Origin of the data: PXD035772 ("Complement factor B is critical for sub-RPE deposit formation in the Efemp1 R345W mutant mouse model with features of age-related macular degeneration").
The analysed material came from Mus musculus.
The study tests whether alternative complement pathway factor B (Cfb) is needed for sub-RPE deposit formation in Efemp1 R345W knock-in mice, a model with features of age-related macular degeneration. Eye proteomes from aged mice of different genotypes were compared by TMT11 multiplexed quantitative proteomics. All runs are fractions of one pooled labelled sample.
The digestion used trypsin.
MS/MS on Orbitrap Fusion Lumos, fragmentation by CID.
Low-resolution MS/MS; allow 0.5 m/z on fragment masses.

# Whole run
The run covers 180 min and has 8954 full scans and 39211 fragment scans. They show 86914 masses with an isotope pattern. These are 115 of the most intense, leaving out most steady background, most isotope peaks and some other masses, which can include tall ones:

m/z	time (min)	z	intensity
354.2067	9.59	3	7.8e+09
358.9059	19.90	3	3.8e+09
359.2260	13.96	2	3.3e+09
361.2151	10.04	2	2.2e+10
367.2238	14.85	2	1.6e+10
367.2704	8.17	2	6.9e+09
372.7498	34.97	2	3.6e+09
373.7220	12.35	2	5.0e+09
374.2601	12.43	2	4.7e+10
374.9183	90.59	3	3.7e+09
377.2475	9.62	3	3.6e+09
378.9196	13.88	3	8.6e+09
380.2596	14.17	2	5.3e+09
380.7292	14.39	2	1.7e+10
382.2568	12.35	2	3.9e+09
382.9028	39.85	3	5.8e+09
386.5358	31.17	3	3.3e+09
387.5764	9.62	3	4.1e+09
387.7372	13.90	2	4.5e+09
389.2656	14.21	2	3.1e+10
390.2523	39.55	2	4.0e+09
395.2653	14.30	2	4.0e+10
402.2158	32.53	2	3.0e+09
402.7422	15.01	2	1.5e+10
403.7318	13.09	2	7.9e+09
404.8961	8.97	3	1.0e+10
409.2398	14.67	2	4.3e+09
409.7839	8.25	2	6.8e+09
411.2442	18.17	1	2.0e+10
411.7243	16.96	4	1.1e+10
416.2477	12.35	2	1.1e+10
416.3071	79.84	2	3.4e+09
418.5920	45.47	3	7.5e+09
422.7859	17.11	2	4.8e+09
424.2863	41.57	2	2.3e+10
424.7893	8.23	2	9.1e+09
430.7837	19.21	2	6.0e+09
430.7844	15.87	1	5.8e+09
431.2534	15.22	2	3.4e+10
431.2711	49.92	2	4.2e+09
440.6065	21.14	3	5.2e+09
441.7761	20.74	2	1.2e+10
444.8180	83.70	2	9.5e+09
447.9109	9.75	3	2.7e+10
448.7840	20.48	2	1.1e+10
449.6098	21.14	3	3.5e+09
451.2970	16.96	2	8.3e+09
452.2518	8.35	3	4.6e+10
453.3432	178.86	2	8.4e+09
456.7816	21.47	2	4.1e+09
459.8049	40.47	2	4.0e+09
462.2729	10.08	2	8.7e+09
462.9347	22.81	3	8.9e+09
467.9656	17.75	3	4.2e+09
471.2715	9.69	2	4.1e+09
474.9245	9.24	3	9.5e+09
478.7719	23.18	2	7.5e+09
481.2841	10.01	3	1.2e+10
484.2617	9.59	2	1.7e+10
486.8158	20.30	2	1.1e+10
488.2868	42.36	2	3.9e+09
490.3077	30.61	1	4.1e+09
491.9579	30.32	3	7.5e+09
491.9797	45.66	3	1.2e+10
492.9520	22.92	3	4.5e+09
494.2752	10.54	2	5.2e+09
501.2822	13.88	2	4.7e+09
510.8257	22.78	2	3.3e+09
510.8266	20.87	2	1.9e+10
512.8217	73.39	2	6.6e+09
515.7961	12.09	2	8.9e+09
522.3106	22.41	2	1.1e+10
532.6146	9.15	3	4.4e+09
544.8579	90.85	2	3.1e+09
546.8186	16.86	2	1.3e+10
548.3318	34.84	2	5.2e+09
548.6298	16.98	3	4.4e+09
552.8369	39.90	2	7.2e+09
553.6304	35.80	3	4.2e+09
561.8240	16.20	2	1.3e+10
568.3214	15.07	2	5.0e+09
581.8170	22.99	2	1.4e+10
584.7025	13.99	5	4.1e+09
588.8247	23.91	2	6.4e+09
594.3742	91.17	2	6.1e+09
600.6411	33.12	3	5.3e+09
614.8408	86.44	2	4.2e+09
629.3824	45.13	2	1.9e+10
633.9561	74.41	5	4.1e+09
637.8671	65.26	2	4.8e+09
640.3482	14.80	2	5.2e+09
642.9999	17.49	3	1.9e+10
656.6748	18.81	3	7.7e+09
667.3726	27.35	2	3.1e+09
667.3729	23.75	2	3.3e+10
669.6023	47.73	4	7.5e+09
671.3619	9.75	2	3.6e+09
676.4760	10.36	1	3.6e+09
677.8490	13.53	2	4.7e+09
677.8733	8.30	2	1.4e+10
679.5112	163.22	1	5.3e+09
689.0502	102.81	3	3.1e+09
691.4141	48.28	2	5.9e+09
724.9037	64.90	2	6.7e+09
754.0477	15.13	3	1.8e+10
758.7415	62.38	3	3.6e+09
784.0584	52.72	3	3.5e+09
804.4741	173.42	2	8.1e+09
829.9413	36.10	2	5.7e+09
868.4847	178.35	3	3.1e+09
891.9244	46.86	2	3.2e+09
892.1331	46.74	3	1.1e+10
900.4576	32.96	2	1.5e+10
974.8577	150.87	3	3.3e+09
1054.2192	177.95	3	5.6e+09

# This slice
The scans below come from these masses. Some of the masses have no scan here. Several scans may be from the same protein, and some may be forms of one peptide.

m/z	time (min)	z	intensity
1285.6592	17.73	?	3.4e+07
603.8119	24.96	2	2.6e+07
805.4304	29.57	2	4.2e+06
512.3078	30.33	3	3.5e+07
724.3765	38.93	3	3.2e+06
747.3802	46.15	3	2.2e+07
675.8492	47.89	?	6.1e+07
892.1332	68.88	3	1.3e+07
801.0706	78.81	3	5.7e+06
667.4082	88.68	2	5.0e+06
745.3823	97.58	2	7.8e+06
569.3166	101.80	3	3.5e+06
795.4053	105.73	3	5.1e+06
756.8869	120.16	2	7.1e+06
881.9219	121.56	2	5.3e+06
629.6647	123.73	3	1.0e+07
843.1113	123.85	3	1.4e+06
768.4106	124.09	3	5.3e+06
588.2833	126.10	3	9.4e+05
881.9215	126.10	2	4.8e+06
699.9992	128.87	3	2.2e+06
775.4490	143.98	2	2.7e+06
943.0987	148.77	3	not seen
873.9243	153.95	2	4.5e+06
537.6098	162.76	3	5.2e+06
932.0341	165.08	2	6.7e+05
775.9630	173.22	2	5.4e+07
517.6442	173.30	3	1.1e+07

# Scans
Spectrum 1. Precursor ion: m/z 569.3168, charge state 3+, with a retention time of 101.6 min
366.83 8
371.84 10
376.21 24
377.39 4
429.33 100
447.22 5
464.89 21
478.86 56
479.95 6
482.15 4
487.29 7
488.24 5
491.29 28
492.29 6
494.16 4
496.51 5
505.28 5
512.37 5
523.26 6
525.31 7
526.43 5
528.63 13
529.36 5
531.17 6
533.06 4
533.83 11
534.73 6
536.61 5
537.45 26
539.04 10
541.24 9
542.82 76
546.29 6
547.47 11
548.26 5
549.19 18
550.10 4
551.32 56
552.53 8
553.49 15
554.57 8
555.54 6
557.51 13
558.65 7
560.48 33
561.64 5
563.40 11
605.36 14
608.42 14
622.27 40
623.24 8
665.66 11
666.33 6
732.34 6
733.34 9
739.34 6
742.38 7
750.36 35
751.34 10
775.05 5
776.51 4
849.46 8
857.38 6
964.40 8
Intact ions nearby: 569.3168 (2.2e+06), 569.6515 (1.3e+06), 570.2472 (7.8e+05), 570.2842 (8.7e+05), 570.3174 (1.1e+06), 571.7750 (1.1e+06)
Best match: [TMT6plex]-VLYHDVQMDK[TMT6plex] (prob. 99%)
Explained peaks: 376.21 y1, 491.29 y2, 622.27 y3, 750.36 y4, 849.46 y5, 964.40 y6, 551.32 y7 2+, 605.36 b3, 742.38 b4, 371.84 b4 2+, 857.38 b5, 429.33 b5 2+, 478.86 b6 2+, 542.82 b7 2+, 608.42 b8 2+, 665.66 b9 2+, 732.34 y4-H2O, 733.34 y4-NH3, 533.83 b7-H2O 2+, 563.40 precursor-H2O 3+, 377.39 y1 isotope, 492.29 y2 isotope, 623.24 y3 isotope, 751.34 y4 isotope

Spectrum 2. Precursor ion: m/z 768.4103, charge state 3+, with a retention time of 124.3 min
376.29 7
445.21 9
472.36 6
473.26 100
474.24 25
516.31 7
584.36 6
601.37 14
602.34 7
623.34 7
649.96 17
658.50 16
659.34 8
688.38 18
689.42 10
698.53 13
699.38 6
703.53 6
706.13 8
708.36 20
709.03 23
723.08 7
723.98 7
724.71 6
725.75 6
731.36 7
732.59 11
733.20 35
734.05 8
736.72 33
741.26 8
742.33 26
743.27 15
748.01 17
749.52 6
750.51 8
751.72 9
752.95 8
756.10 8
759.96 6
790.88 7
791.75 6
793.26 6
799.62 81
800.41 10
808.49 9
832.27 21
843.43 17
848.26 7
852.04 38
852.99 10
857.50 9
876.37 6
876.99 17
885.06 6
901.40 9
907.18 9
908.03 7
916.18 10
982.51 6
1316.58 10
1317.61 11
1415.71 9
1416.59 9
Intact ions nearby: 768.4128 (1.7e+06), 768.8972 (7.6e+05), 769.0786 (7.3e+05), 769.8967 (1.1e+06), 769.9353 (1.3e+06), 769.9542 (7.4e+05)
Best match: [TMT6plex]-DEAINEDNSVVSLSQPK[TMT6plex] (prob. 99%)
Explained peaks: 376.29 y1, 473.26 y2, 601.37 y3, 688.38 y4, 901.40 b6, 1316.58 b10, 1415.71 b11, 708.36 b11 2+, 751.72 b12 2+, 808.49 b13 2+, 852.04 b14 2+, 916.18 b15 2+, 584.36 y3-NH3, 649.96 b10-H2O 2+, 799.62 b13-H2O 2+, 602.34 y3 isotope, 689.42 y4 isotope, 1416.59 b11 isotope

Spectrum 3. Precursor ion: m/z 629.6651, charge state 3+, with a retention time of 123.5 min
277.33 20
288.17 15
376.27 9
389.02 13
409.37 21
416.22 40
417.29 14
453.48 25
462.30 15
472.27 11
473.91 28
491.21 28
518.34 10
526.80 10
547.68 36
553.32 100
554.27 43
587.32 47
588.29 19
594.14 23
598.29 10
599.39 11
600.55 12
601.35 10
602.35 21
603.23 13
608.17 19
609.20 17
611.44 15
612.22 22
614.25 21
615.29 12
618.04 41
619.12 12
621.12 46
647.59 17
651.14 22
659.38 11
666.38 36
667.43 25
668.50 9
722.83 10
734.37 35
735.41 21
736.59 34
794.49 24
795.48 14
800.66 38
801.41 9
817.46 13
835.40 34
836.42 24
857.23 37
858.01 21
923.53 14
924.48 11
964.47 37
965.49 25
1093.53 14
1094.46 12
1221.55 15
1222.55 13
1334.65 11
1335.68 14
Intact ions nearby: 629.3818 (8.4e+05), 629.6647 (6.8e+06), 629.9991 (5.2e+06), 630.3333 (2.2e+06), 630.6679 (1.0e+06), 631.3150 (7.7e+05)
Best match: [TMT6plex]-ELDFTEEQIHQIR (prob. 99%)
Explained peaks: 288.17 y2, 416.22 y3, 553.32 y4, 277.33 y4 2+, 666.38 y5, 794.49 y6, 923.53 y7, 462.30 y7 2+, 526.80 y8 2+, 651.14 y10 2+, 472.27 b2, 587.32 b3, 734.37 b4, 835.40 b5, 964.47 b6, 1093.53 b7, 547.68 b7 2+, 1221.55 b8, 611.44 b8 2+, 1334.65 b9, 736.59 b10 2+, 800.66 b11 2+, 857.23 b12 2+, 817.46 b5-H2O, 473.91 b6-H2O 2+, 602.35 b8-H2O 2+, 417.29 y3 isotope, 554.27 y4 isotope, 588.29 b3 isotope, 735.41 b4 isotope, 795.48 y6 isotope, 924.48 y7 isotope, 965.49 b6 isotope, 1222.55 b8 isotope

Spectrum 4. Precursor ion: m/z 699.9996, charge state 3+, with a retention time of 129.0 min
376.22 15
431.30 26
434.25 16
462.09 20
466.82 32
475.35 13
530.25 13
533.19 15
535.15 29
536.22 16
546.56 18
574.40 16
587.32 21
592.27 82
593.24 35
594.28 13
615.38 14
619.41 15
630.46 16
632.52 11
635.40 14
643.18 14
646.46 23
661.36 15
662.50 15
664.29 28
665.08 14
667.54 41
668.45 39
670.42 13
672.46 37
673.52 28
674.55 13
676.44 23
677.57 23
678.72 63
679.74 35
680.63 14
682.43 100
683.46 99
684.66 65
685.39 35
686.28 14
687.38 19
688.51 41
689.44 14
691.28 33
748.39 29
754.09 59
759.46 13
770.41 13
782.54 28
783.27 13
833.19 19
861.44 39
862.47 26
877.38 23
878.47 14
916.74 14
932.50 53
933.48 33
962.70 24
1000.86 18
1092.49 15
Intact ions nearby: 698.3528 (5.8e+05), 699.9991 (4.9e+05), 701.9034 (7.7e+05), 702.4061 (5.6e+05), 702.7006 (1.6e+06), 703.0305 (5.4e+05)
Best match: [TMT6plex]-EEM[Oxidation]LLAC[Carbamidomethyl]EGDIGTC[Carbamidomethyl]VR (prob. 99%)
Explained peaks: 434.25 y3, 535.15 y4, 592.27 y5, 877.38 y8, 619.41 y11 2+, 748.39 b4, 861.44 b5, 932.50 b6, 1092.49 b7, 754.09 b11 2+, 782.54 b12 2+, 962.70 b15 2+, 687.38 y6-H2O, 688.51 b10-H2O 2+, 593.24 y5 isotope, 862.47 b5 isotope, 878.47 y8 isotope, 933.48 b6 isotope

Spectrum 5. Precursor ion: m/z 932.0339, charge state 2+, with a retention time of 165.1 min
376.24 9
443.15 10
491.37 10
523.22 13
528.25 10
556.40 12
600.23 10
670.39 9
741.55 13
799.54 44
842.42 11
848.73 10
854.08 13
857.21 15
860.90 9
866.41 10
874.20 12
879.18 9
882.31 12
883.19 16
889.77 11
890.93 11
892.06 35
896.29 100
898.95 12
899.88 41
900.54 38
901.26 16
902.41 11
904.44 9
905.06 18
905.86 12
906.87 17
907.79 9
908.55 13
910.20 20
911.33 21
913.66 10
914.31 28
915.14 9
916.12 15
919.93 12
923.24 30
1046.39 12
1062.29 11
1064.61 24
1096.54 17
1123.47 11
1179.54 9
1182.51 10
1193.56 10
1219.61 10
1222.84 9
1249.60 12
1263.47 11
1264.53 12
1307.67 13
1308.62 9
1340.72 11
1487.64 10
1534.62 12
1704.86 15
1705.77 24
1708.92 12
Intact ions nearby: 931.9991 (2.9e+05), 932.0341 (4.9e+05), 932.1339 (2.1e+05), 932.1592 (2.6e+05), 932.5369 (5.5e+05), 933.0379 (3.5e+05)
Best match: [TMT6plex]-VNLNEEPTTIFK[TMT6plex] (prob. 99%)
Explained peaks: 376.24 y1, 523.22 y2, 1064.61 y7, 1193.56 y8, 1307.67 y9, 1534.62 y11, 443.15 b2, 556.40 b3, 670.39 b4, 799.54 b5, 1340.72 b10, 1487.64 b11, 528.25 a3, 900.54 a6, 923.24 precursor-H2O 2+, 1308.62 y9 isotope

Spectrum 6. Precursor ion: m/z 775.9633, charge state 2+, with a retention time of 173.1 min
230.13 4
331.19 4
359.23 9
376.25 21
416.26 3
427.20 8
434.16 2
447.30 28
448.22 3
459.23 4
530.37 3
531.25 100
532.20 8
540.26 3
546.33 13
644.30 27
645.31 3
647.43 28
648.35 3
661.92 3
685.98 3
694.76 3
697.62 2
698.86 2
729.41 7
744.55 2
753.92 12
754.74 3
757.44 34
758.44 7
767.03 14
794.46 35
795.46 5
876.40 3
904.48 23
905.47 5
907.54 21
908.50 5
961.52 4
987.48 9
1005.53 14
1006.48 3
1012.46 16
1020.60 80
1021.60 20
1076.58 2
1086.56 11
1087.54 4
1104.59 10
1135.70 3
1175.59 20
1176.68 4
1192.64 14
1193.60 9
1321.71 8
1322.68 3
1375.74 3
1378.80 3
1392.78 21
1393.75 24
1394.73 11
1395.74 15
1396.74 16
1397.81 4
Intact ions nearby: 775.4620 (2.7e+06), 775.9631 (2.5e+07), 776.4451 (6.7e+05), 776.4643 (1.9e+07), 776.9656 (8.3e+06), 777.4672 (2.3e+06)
Best match: [TMT6plex]-EGDLLFTVAK[TMT6plex] (prob. 99%)
Explained peaks: 376.25 y1, 447.30 y2, 546.33 y3, 647.43 y4, 794.46 y5, 907.54 y6, 1020.60 y7, 1135.70 y8, 1192.64 y9, 359.23 b1, 416.26 b2, 531.25 b3, 644.30 b4, 757.44 b5, 904.48 b6, 1005.53 b7, 1104.59 b8, 1175.59 b9, 987.48 b7-H2O, 1086.56 b8-H2O, 331.19 a1, 729.41 a5, 876.40 a6, 1076.58 a8, 767.03 precursor-H2O 2+, 448.22 y2 isotope, 532.20 b3 isotope, 645.31 b4 isotope, 648.35 y4 isotope, 758.44 b5 isotope, 795.46 y5 isotope, 905.47 b6 isotope, 908.50 y6 isotope, 1006.48 b7 isotope, 1021.60 y7 isotope, 1087.54 b8-H2O isotope, 1176.68 b9 isotope, 1193.60 y9 isotope

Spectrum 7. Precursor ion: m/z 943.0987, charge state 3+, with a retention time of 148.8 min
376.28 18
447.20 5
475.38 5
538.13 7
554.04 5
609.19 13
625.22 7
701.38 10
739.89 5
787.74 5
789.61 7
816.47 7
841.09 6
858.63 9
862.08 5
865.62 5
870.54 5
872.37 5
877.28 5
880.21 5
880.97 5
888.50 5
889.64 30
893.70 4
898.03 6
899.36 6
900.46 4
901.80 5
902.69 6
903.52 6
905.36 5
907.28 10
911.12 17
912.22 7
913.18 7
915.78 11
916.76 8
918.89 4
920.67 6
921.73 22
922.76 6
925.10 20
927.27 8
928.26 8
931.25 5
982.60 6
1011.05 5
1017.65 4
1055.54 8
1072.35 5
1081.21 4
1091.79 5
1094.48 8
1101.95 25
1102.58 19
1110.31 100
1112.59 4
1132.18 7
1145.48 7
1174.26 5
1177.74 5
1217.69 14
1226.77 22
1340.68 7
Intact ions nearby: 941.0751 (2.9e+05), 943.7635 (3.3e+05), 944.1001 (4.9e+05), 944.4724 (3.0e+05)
Best match: [Acetyl]-M[Oxidation]MC[Carbamidomethyl]GAPSATM[Oxidation]PATAETQEVADQVK[TMT6plex] (prob. 35%) / [Acetyl]-MM[Oxidation]C[Carbamidomethyl]GAPSATM[Oxidation]PATAETQEVADQVK[TMT6plex] (prob. 30%) / [Acetyl]-M[Oxidation]M[Oxidation]C[Carbamidomethyl]GAPSATMPATAETQEVADQVK[TMT6plex] (prob. 25%)
Same sequence; the site is what is uncertain.
Explained peaks (top candidate): 376.28 y1, 475.38 y2, 789.61 y5, 888.50 y6, 1017.65 y7, 858.63 y14 2+, 982.60 y16 2+, 1110.31 y19 2+, 1174.26 y21 2+, 538.13 b4, 609.19 b5, 1112.59 b10, 1055.54 b20 2+, 1226.77 b23 2+, 701.38 y4-NH3, 870.54 y6-H2O, 1094.48 b10-H2O, 1217.69 b23-H2O 2+

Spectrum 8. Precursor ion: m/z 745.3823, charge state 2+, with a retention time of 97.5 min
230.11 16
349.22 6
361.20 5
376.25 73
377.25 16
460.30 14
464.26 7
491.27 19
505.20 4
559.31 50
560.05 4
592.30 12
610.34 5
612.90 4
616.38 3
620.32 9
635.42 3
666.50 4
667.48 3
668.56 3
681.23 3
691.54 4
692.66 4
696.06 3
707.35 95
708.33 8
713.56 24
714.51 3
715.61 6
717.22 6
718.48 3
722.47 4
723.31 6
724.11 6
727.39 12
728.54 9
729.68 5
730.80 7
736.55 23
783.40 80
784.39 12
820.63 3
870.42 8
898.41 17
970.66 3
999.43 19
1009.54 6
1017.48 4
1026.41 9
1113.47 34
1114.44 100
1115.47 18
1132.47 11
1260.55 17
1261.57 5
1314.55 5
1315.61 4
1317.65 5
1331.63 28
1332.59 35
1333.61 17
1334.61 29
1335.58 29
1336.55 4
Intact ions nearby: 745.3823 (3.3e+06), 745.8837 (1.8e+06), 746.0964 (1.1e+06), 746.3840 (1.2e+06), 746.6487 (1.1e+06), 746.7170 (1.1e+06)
Best match: [TMT6plex]-FSQDYEDK[TMT6plex] (prob. 99%)
Explained peaks: 376.25 y1, 491.27 y2, 620.32 y3, 783.40 y4, 898.41 y5, 1026.41 y6, 1113.47 y7, 377.25 b1, 464.26 b2, 592.30 b3, 707.35 b4, 870.42 b5, 999.43 b6, 1114.44 b7, 1009.54 y6-NH3, 349.22 a1, 736.55 precursor-H2O 2+, 708.33 b4 isotope, 784.39 y4 isotope, 1115.47 b7 isotope

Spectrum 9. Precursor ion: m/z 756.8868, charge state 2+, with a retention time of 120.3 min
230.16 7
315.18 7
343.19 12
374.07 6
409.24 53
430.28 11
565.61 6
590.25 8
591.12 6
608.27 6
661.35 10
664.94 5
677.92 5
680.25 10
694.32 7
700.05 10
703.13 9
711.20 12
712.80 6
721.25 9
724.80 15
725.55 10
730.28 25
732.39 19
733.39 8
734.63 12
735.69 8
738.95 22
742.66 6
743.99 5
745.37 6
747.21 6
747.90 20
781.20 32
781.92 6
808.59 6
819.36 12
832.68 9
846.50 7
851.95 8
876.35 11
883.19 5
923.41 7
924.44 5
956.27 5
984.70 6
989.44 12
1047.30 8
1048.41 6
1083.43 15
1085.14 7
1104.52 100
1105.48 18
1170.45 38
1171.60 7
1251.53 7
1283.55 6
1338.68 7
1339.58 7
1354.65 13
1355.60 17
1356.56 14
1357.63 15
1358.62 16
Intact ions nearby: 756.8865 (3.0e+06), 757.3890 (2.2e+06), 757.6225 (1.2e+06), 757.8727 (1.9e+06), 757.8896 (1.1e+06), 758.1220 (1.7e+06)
Best match: [TMT6plex]-LSC[Carbamidomethyl]AASGIDFSR (prob. 99%)
Explained peaks: 409.24 y3, 694.32 y6, 781.20 y7, 923.41 y9, 1083.43 y10, 1170.45 y11, 343.19 b1, 430.28 b2, 590.25 b3, 661.35 b4, 732.39 b5, 819.36 b6, 876.35 b7, 989.44 b8, 1104.52 b9, 1251.53 b10, 1338.68 b11, 315.18 a1, 747.90 precursor-H2O 2+, 733.39 b5 isotope, 924.44 y9 isotope, 1105.48 b9 isotope, 1171.60 y11 isotope, 1339.58 b11 isotope

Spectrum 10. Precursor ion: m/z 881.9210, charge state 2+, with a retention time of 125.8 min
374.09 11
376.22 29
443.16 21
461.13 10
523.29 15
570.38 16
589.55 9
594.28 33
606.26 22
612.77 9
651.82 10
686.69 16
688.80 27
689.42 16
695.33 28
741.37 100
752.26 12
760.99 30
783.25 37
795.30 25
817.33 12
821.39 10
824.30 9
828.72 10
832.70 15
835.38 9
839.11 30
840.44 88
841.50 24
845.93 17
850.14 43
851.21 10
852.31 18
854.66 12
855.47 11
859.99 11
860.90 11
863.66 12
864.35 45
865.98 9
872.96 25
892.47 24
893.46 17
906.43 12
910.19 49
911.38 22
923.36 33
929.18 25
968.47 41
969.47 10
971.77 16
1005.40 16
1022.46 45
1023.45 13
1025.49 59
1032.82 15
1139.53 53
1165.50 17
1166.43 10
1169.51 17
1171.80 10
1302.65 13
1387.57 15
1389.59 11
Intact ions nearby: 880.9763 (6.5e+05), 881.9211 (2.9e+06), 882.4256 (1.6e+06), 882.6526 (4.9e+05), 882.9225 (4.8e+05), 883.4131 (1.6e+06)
Best match: [Acetyl]-SIMSYNGGAVM[Oxidation]AM[Oxidation]K[TMT6plex] (prob. 99%)
Explained peaks: 376.22 y1, 523.29 y2, 594.28 y3, 741.37 y4, 840.44 y5, 968.47 y7, 1025.49 y8, 1139.53 y9, 570.38 y9 2+, 1302.65 y10, 651.82 y10 2+, 1389.59 y11, 695.33 y11 2+, 760.99 y12 2+, 817.33 y13 2+, 374.09 b3, 461.13 b4, 795.30 b7, 852.31 b8, 923.36 b9, 1022.46 b10, 1169.51 b11, 1387.57 b13, 443.16 b4-H2O, 606.26 b5-H2O, 835.38 b8-NH3, 1005.40 b10-NH3, 824.30 a8, 872.96 precursor-H2O 2+, 841.50 y5 isotope, 969.47 y7 isotope, 1023.45 b10 isotope

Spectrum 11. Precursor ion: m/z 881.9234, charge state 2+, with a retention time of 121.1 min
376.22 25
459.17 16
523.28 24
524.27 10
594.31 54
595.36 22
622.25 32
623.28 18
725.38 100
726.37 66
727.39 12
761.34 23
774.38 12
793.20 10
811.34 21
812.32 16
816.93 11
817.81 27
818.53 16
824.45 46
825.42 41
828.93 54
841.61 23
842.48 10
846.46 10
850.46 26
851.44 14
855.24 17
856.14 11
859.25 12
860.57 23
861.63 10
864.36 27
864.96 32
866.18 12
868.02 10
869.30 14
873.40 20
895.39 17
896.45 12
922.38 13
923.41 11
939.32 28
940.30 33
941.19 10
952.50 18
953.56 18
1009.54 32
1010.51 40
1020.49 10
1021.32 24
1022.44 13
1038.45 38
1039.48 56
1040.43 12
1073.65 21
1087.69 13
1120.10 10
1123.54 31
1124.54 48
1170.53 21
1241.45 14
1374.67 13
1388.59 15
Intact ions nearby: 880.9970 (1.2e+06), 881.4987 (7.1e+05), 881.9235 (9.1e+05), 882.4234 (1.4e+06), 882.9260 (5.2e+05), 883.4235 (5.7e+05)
Same precursor as scan 10, but 5 min earlier. A modification may sit on another residue here, which would move the fragments between the two sites. The peaks in common include scan 10's y1, y2 and y3.
Best match: [Acetyl]-SIM[Oxidation]SYNGGAVMAM[Oxidation]K[TMT6plex] (prob. 99%)
Explained peaks: 376.22 y1, 523.28 y2, 594.31 y3, 725.38 y4, 824.45 y5, 895.39 y6, 952.50 y7, 1009.54 y8, 1123.54 y9, 811.34 b7, 939.32 b9, 1038.45 b10, 459.17 b4-H2O, 622.25 b5-H2O, 793.20 b7-H2O, 922.38 b9-NH3, 1020.49 b10-H2O, 1021.32 b10-NH3, 524.27 y2 isotope, 595.36 y3 isotope, 896.45 y6 isotope, 1022.44 b10-NH3 isotope

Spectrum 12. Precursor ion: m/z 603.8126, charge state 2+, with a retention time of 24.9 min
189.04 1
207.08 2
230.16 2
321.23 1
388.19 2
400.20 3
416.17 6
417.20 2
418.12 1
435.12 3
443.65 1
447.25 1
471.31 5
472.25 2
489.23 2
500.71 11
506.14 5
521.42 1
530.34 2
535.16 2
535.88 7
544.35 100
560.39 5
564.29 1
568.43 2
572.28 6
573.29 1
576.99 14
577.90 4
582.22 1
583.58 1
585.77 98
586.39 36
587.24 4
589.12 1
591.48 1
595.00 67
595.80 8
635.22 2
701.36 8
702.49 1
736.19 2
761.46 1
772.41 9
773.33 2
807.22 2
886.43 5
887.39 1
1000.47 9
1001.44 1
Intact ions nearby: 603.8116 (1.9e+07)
Best match: [TMT6plex]-AVATEANNST (prob. 99%)
Explained peaks: 435.12 y4, 506.14 y5, 736.19 y7, 400.20 b2, 471.31 b3, 572.28 b4, 701.36 b5, 772.41 b6, 886.43 b7, 1000.47 b8, 544.35 a4, 595.00 precursor-H2O 2+, 472.25 b3 isotope, 573.29 b4 isotope, 702.49 b5 isotope, 773.33 b6 isotope, 887.39 b7 isotope, 1001.44 b8 isotope

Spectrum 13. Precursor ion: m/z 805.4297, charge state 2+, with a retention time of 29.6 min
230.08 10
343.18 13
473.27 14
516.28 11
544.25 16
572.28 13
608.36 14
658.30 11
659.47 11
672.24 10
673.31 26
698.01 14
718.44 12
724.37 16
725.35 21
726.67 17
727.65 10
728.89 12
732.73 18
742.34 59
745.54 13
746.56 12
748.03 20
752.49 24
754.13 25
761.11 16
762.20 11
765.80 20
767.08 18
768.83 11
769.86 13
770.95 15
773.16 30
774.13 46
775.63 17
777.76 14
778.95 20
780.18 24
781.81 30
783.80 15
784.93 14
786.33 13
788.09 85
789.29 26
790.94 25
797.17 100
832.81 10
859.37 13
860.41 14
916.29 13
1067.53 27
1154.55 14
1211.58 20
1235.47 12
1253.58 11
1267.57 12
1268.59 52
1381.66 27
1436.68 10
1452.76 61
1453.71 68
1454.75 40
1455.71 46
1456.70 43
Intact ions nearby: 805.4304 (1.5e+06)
Best match: [TMT6plex]-LGGSGGSNGSSSGK[TMT6plex] (prob. 90%)
Explained peaks: 1267.57 y13, 343.18 b1, 544.25 b4, 658.30 b6, 745.54 b7, 859.37 b8, 916.29 b9, 516.28 a4

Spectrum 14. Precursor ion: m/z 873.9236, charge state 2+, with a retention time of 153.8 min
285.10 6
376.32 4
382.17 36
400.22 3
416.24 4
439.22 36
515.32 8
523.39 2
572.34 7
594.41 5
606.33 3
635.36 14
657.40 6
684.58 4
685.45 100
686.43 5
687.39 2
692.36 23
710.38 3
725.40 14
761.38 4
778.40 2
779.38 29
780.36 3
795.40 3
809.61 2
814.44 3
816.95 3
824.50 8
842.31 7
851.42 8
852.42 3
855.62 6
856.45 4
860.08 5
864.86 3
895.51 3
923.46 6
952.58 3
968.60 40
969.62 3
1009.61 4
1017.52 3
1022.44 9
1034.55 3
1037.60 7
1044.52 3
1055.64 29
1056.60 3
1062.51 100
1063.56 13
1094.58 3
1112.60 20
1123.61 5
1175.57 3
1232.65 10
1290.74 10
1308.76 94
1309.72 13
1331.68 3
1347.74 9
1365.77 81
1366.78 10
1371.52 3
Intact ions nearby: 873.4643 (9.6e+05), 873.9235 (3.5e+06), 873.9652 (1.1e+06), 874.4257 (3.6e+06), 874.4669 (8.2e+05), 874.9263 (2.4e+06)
Compared with scan 10, the neutral mass is about 15.99 Da lighter. The peaks in common include scan 10's b7, b9, b10, y1, y2 and y3. Shifted by that mass: that scan's b13 to 1371.52, y4 to 725.40, y5 to 824.50, y7 to 952.58, y8 to 1009.61.
Best match: [Acetyl]-SIMSYNGGAVMAM[Oxidation]K[TMT6plex] (prob. 90%)
Explained peaks: 376.32 y1, 523.39 y2, 594.41 y3, 725.40 y4, 824.50 y5, 895.51 y6, 952.58 y7, 1009.61 y8, 1123.61 y9, 809.61 y13 2+, 795.40 b7, 923.46 b9, 1022.44 b10, 1371.52 b13, 606.33 b5-H2O, 778.40 b7-NH3, 710.38 a6

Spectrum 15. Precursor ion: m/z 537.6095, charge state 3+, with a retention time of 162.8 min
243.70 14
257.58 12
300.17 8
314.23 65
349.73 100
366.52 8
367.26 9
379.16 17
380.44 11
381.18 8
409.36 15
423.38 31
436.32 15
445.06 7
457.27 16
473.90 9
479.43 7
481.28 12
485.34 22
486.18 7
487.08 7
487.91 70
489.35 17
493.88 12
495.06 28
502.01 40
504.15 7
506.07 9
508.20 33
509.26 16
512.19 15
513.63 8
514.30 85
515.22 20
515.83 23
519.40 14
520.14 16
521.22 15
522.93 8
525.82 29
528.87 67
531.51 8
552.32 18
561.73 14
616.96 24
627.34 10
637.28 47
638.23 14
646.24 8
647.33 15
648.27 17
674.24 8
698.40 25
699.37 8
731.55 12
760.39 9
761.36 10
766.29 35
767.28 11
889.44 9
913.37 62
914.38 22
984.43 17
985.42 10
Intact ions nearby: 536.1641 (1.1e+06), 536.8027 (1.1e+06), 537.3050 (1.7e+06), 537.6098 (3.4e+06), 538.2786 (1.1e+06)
Best match: [TMT6plex]-FHLAFEEEFGR (prob. 99%)
Explained peaks: 379.16 y3, 508.20 y4, 637.28 y5, 766.29 y6, 913.37 y7, 457.27 y7 2+, 984.43 y8, 514.30 b2, 257.58 b2 2+, 627.34 b3, 314.23 b3 2+, 698.40 b4, 349.73 b4 2+, 423.38 b5 2+, 487.91 b6 2+, 552.32 b7 2+, 616.96 b8 2+, 531.51 precursor-H2O 3+, 515.22 b2 isotope, 638.23 y5 isotope, 699.37 b4 isotope, 767.28 y6 isotope, 914.38 y7 isotope, 985.42 y8 isotope

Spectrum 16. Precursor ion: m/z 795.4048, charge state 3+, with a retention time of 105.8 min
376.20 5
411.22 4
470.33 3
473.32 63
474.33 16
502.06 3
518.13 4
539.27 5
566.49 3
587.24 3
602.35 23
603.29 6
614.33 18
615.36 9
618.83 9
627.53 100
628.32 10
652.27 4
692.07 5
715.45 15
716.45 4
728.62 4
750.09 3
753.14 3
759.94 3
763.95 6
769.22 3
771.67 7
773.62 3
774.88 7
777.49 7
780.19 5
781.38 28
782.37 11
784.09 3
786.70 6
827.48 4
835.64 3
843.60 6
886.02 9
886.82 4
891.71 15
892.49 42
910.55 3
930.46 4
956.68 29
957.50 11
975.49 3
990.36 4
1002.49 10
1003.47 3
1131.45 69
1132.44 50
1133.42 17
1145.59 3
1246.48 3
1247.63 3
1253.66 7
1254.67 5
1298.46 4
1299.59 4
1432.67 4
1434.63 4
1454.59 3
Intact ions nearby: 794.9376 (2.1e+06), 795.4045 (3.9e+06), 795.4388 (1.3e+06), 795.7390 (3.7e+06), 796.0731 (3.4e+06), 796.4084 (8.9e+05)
Best match: [TMT6plex]-QQQPC[Carbamidomethyl]MEPPESQLEPK[TMT6plex] (prob. 99%)
Explained peaks: 376.20 y1, 473.32 y2, 602.35 y3, 715.45 y4, 843.60 y5, 930.46 y6, 1253.66 y9, 627.53 y9 2+, 692.07 y10 2+, 886.02 y13 2+, 614.33 b3, 1002.49 b6, 1131.45 b7, 1454.59 b10, 891.71 b13 2+, 956.68 b14 2+, 618.83 y9-NH3 2+ or y9-H2O 2+, 474.33 y2 isotope, 603.29 y3 isotope, 615.36 b3 isotope, 716.45 y4 isotope, 1003.47 b6 isotope, 1132.44 b7 isotope, 1254.67 y9 isotope

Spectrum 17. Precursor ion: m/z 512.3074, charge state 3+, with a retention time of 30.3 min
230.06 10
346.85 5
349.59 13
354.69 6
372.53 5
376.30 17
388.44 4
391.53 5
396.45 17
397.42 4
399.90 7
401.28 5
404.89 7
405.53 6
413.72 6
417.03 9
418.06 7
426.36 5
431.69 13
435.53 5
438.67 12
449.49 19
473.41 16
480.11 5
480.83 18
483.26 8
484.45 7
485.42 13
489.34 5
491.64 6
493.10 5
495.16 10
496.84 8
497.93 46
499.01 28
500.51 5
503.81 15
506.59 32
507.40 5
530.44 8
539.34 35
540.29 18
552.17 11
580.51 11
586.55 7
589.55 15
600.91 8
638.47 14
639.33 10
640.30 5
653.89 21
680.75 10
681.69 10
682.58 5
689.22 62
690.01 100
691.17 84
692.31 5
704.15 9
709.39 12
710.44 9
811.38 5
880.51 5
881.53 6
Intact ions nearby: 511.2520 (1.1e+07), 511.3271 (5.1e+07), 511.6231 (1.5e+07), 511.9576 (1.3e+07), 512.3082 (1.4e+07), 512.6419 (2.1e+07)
Best match: [TMT6plex]-GRPQGTAVYK[TMT6plex] (prob. 98%)
Explained peaks: 376.30 y1, 539.34 y2, 638.47 y3, 709.39 y4, 417.03 y9 3+, 413.72 b6 2+, 449.49 b7 2+, 580.51 b9 2+, 506.59 precursor-H2O 3+

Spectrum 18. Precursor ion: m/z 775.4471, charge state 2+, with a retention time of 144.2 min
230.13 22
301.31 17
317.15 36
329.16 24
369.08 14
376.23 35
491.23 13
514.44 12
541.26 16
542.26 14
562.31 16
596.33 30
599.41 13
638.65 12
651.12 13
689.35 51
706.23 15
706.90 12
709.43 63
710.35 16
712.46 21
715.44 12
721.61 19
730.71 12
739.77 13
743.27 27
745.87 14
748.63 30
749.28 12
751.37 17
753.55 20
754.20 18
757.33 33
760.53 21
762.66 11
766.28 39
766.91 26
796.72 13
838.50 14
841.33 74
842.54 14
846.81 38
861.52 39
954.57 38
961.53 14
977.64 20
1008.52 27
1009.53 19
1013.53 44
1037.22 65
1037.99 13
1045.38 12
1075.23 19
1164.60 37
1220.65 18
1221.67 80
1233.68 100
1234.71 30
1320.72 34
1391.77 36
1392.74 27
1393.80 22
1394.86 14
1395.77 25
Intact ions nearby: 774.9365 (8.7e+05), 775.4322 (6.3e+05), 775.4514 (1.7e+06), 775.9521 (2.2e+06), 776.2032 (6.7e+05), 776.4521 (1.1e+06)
Best match: [TMT6plex]-SPQGLELPLPNR (prob. 99%)
Explained peaks: 596.33 y5, 709.43 y6, 838.50 y7, 1008.52 y9, 1233.68 y11, 317.15 b1, 542.26 b3, 599.41 b4, 712.46 b5, 841.33 b6, 954.57 b7, 1164.60 b9, 369.08 y3-NH3, 514.44 a3, 766.28 precursor-H2O 2+, 710.35 y6 isotope, 1009.53 y9 isotope, 1234.71 y11 isotope

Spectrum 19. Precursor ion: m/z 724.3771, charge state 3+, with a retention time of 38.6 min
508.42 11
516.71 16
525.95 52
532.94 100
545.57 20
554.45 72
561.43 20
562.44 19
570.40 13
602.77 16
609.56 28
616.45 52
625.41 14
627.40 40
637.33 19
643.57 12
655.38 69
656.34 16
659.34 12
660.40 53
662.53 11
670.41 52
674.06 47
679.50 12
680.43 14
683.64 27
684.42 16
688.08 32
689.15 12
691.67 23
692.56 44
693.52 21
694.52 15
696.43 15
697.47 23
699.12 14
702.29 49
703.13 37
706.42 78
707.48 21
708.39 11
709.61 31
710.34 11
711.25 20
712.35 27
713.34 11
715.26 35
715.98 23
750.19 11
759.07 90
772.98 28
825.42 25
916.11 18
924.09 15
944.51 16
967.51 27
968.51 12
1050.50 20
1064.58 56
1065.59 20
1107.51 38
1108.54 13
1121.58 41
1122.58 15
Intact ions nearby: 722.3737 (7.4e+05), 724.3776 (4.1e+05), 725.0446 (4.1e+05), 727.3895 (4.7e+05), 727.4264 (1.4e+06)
Best match: [TMT6plex]-GHSGSP[Oxidation]GPQGPP[Oxidation]GAVGPQGLR (prob. 70%) / something else (prob. 30%)
Explained peaks: 570.40 y5, 627.40 y6, 967.51 y10, 1064.58 y11, 532.94 y11 2+, 1121.58 y12, 561.43 y12 2+, 625.41 y13 2+, 674.06 y14 2+, 702.29 y15 2+, 759.07 y16 2+, 655.38 b5, 825.42 b7, 1050.50 b9, 525.95 b9 2+, 1107.51 b10, 554.45 b10 2+, 602.77 b11 2+, 659.34 b12 2+, 688.08 b13 2+, 772.98 b15 2+, 637.33 b5-H2O, 656.34 b5 isotope, 968.51 y10 isotope, 1065.59 y11 isotope, 1108.54 b10 isotope, 1122.58 y12 isotope

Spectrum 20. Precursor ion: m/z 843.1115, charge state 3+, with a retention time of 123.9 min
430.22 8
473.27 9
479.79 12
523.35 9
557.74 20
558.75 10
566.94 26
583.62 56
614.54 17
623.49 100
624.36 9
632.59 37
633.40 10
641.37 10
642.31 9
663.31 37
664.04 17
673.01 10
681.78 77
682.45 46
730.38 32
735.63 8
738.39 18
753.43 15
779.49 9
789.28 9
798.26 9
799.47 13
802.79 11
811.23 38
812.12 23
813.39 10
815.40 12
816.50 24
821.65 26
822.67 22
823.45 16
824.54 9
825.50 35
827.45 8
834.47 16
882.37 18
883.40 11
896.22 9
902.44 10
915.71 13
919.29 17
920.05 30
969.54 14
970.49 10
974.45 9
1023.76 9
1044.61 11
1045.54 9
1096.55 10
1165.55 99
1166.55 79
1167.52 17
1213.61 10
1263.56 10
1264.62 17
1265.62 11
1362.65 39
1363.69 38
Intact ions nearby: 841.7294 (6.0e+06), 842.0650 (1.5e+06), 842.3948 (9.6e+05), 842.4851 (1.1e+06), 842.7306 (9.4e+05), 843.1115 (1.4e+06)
Best match: [TMT6plex]-SLPTSSSSSSLVPVSGSGPGPSPAR (prob. 90%)
Explained peaks: 738.39 y8, 825.50 y9, 882.37 y10, 969.54 y11, 1165.55 y13, 583.62 y13 2+, 1264.62 y14, 1263.56 b11, 1362.65 b12, 681.78 b12 2+, 730.38 b13 2+, 663.31 y7-H2O, 673.01 b12-H2O 2+, 430.22 y4 or b2, 632.59 y14 2+ or b11 2+, 883.40 y10 isotope, 970.49 y11 isotope, 1166.55 y13 isotope, 1265.62 y14 isotope, 1363.69 b12 isotope

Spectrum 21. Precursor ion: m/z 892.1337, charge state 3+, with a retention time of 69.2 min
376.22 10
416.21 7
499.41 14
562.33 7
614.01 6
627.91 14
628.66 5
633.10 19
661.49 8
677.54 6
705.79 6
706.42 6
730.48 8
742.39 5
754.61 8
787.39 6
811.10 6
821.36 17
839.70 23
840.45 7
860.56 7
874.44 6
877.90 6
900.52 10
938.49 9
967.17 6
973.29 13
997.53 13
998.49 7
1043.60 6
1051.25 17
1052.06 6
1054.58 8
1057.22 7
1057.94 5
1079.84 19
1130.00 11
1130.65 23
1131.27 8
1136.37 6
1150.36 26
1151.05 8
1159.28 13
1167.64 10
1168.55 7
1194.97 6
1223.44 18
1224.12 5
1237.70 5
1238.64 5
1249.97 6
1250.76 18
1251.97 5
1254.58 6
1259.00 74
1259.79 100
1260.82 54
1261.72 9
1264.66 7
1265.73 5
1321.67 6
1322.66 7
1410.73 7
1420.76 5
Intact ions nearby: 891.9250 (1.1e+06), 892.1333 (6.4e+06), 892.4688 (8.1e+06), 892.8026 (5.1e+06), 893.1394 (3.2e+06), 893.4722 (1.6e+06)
Best match: unidentified

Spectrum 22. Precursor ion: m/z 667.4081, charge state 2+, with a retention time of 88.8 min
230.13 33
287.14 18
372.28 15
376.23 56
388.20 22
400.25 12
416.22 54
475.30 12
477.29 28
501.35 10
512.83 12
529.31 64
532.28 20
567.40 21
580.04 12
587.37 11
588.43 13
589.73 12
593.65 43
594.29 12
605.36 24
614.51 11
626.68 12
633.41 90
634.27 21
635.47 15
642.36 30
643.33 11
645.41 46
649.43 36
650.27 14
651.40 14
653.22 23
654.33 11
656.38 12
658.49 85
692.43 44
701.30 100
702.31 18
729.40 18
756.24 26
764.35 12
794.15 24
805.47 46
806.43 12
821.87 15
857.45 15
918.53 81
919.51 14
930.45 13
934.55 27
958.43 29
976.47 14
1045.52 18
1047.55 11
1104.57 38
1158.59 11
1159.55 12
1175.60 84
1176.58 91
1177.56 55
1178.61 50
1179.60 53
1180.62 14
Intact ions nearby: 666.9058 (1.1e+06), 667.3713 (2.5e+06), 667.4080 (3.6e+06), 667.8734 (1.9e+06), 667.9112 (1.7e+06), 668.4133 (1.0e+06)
Best match: [TMT6plex]-GLELSQTK[TMT6plex] (prob. 99%)
Explained peaks: 376.23 y1, 477.29 y2, 605.36 y3, 692.43 y4, 805.47 y5, 934.55 y6, 1047.55 y7, 287.14 b1, 400.25 b2, 529.31 b3, 642.36 b4, 729.40 b5, 857.45 b6, 958.43 b7, 587.37 y3-H2O, 372.28 a2, 501.35 a3, 658.49 precursor-H2O 2+, 643.33 b4 isotope, 806.43 y5 isotope

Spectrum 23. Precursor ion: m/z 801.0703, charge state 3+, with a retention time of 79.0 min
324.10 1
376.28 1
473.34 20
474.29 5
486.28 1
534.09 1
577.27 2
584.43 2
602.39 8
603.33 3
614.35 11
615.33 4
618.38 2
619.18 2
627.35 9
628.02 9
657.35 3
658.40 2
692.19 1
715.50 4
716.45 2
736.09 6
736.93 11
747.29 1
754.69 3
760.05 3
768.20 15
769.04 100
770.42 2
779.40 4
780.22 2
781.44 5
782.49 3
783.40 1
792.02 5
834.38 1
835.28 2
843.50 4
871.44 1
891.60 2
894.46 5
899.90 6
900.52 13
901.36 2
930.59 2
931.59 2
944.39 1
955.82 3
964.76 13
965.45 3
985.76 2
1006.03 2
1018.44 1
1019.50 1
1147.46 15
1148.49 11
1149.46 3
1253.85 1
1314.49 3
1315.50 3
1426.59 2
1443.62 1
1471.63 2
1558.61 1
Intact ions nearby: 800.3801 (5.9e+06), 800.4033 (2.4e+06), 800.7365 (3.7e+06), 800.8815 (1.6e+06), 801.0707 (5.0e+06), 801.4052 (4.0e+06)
Best match: [TMT6plex]-QQQPC[Carbamidomethyl]M[Oxidation]EPPESQLEPK[TMT6plex] picked at isotope +1 (prob. 85%) / [TMT6plex]-QQQP[Oxidation]C[Carbamidomethyl]MEPPESQLEPK[TMT6plex] picked at isotope +1 (prob. 10%)
Same sequence; the site is what is uncertain.
Explained peaks (top candidate): 376.28 y1, 473.34 y2, 602.39 y3, 715.50 y4, 930.59 y6, 627.35 y9 2+, 486.28 b2, 614.35 b3, 871.44 b5, 1018.44 b6, 1147.46 b7, 736.09 b10 2+, 779.40 b11 2+, 899.90 b13 2+, 964.76 b14 2+, 474.29 y2 isotope, 603.33 y3 isotope, 615.33 b3 isotope, 931.59 y6 isotope, 1148.49 b7 isotope

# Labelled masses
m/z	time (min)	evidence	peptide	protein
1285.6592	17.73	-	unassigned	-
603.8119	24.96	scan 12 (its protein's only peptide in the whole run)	[TMT6plex]-AVATEANNST	Vps4a (or a close relative) (rests on one peptide)
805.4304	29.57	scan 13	[TMT6plex]-LGGSGGSNGSSSGK[TMT6plex]	Rbm15
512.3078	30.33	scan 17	[TMT6plex]-GRPQGTAVYK[TMT6plex]	Impdh1
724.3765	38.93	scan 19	[TMT6plex]-GHSGSP[Oxidation]GPQGPP[Oxidation]GAVGPQGLR (uncertain)	Col17a1, if the peptide is right
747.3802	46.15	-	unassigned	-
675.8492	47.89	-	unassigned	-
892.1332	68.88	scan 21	unassigned	-
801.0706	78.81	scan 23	[TMT6plex]-QQQPC[Carbamidomethyl]M[Oxidation]EPPESQLEPK[TMT6plex] picked at isotope +1 (site uncertain)	Znf512
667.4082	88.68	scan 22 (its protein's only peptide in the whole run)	[TMT6plex]-GLELSQTK[TMT6plex]	Bptf (rests on one peptide)
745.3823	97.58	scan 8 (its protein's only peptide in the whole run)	[TMT6plex]-FSQDYEDK[TMT6plex]	Ogn (rests on one peptide)
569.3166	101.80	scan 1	[TMT6plex]-VLYHDVQMDK[TMT6plex]	Col17a1
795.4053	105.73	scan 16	[TMT6plex]-QQQPC[Carbamidomethyl]MEPPESQLEPK[TMT6plex]	Znf512
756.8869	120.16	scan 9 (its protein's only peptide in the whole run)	[TMT6plex]-LSC[Carbamidomethyl]AASGIDFSR	IgM heavy chain VDJ region (X5J4R8) (rests on one peptide)
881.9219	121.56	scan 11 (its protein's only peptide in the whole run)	[Acetyl]-SIM[Oxidation]SYNGGAVMAM[Oxidation]K[TMT6plex]	Psmb3 (rests on one peptide)
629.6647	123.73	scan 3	[TMT6plex]-ELDFTEEQIHQIR	Ank2
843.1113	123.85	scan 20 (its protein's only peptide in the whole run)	[TMT6plex]-SLPTSSSSSSLVPVSGSGPGPSPAR	Ep400 (rests on one peptide)
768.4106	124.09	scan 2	[TMT6plex]-DEAINEDNSVVSLSQPK[TMT6plex]	Vcp
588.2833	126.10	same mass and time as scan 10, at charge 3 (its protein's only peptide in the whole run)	[Acetyl]-SIMSYNGGAVM[Oxidation]AM[Oxidation]K[TMT6plex]	Psmb3 (rests on one peptide)
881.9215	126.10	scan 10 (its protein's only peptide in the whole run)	[Acetyl]-SIMSYNGGAVM[Oxidation]AM[Oxidation]K[TMT6plex]	Psmb3 (rests on one peptide)
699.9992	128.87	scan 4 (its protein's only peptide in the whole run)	[TMT6plex]-EEM[Oxidation]LLAC[Carbamidomethyl]EGDIGTC[Carbamidomethyl]VR	Adissp (rests on one peptide)
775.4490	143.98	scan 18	[TMT6plex]-SPQGLELPLPNR	Ank2
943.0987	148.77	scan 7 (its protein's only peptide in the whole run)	[Acetyl]-M[Oxidation]MC[Carbamidomethyl]GAPSATM[Oxidation]PATAETQEVADQVK[TMT6plex] (site uncertain)	Cstb (rests on one peptide)
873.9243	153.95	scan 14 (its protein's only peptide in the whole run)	[Acetyl]-SIMSYNGGAVMAM[Oxidation]K[TMT6plex]	Psmb3 (rests on one peptide)
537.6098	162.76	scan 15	[TMT6plex]-FHLAFEEEFGR	Eif3i
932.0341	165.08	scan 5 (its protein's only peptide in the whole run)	[TMT6plex]-VNLNEEPTTIFK[TMT6plex]	Pcdh15 (rests on one peptide)
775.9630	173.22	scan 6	[TMT6plex]-EGDLLFTVAK[TMT6plex]	Eif3i
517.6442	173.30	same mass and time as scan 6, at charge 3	[TMT6plex]-EGDLLFTVAK[TMT6plex]	Eif3i

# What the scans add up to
- Scans 3 and 18: 2 peptides of Ankyrin-2 (Ank2, Q8C8R3). These scans cover residues 2364-2375 and 3543-3555 of its 3898 residues.
- Scans 6 and 15: 2 peptides of Eukaryotic translation initiation factor 3 subunit I (Eif3i, Q9QZD9). These scans cover residues 21-30 and 270-280 of its 325 residues.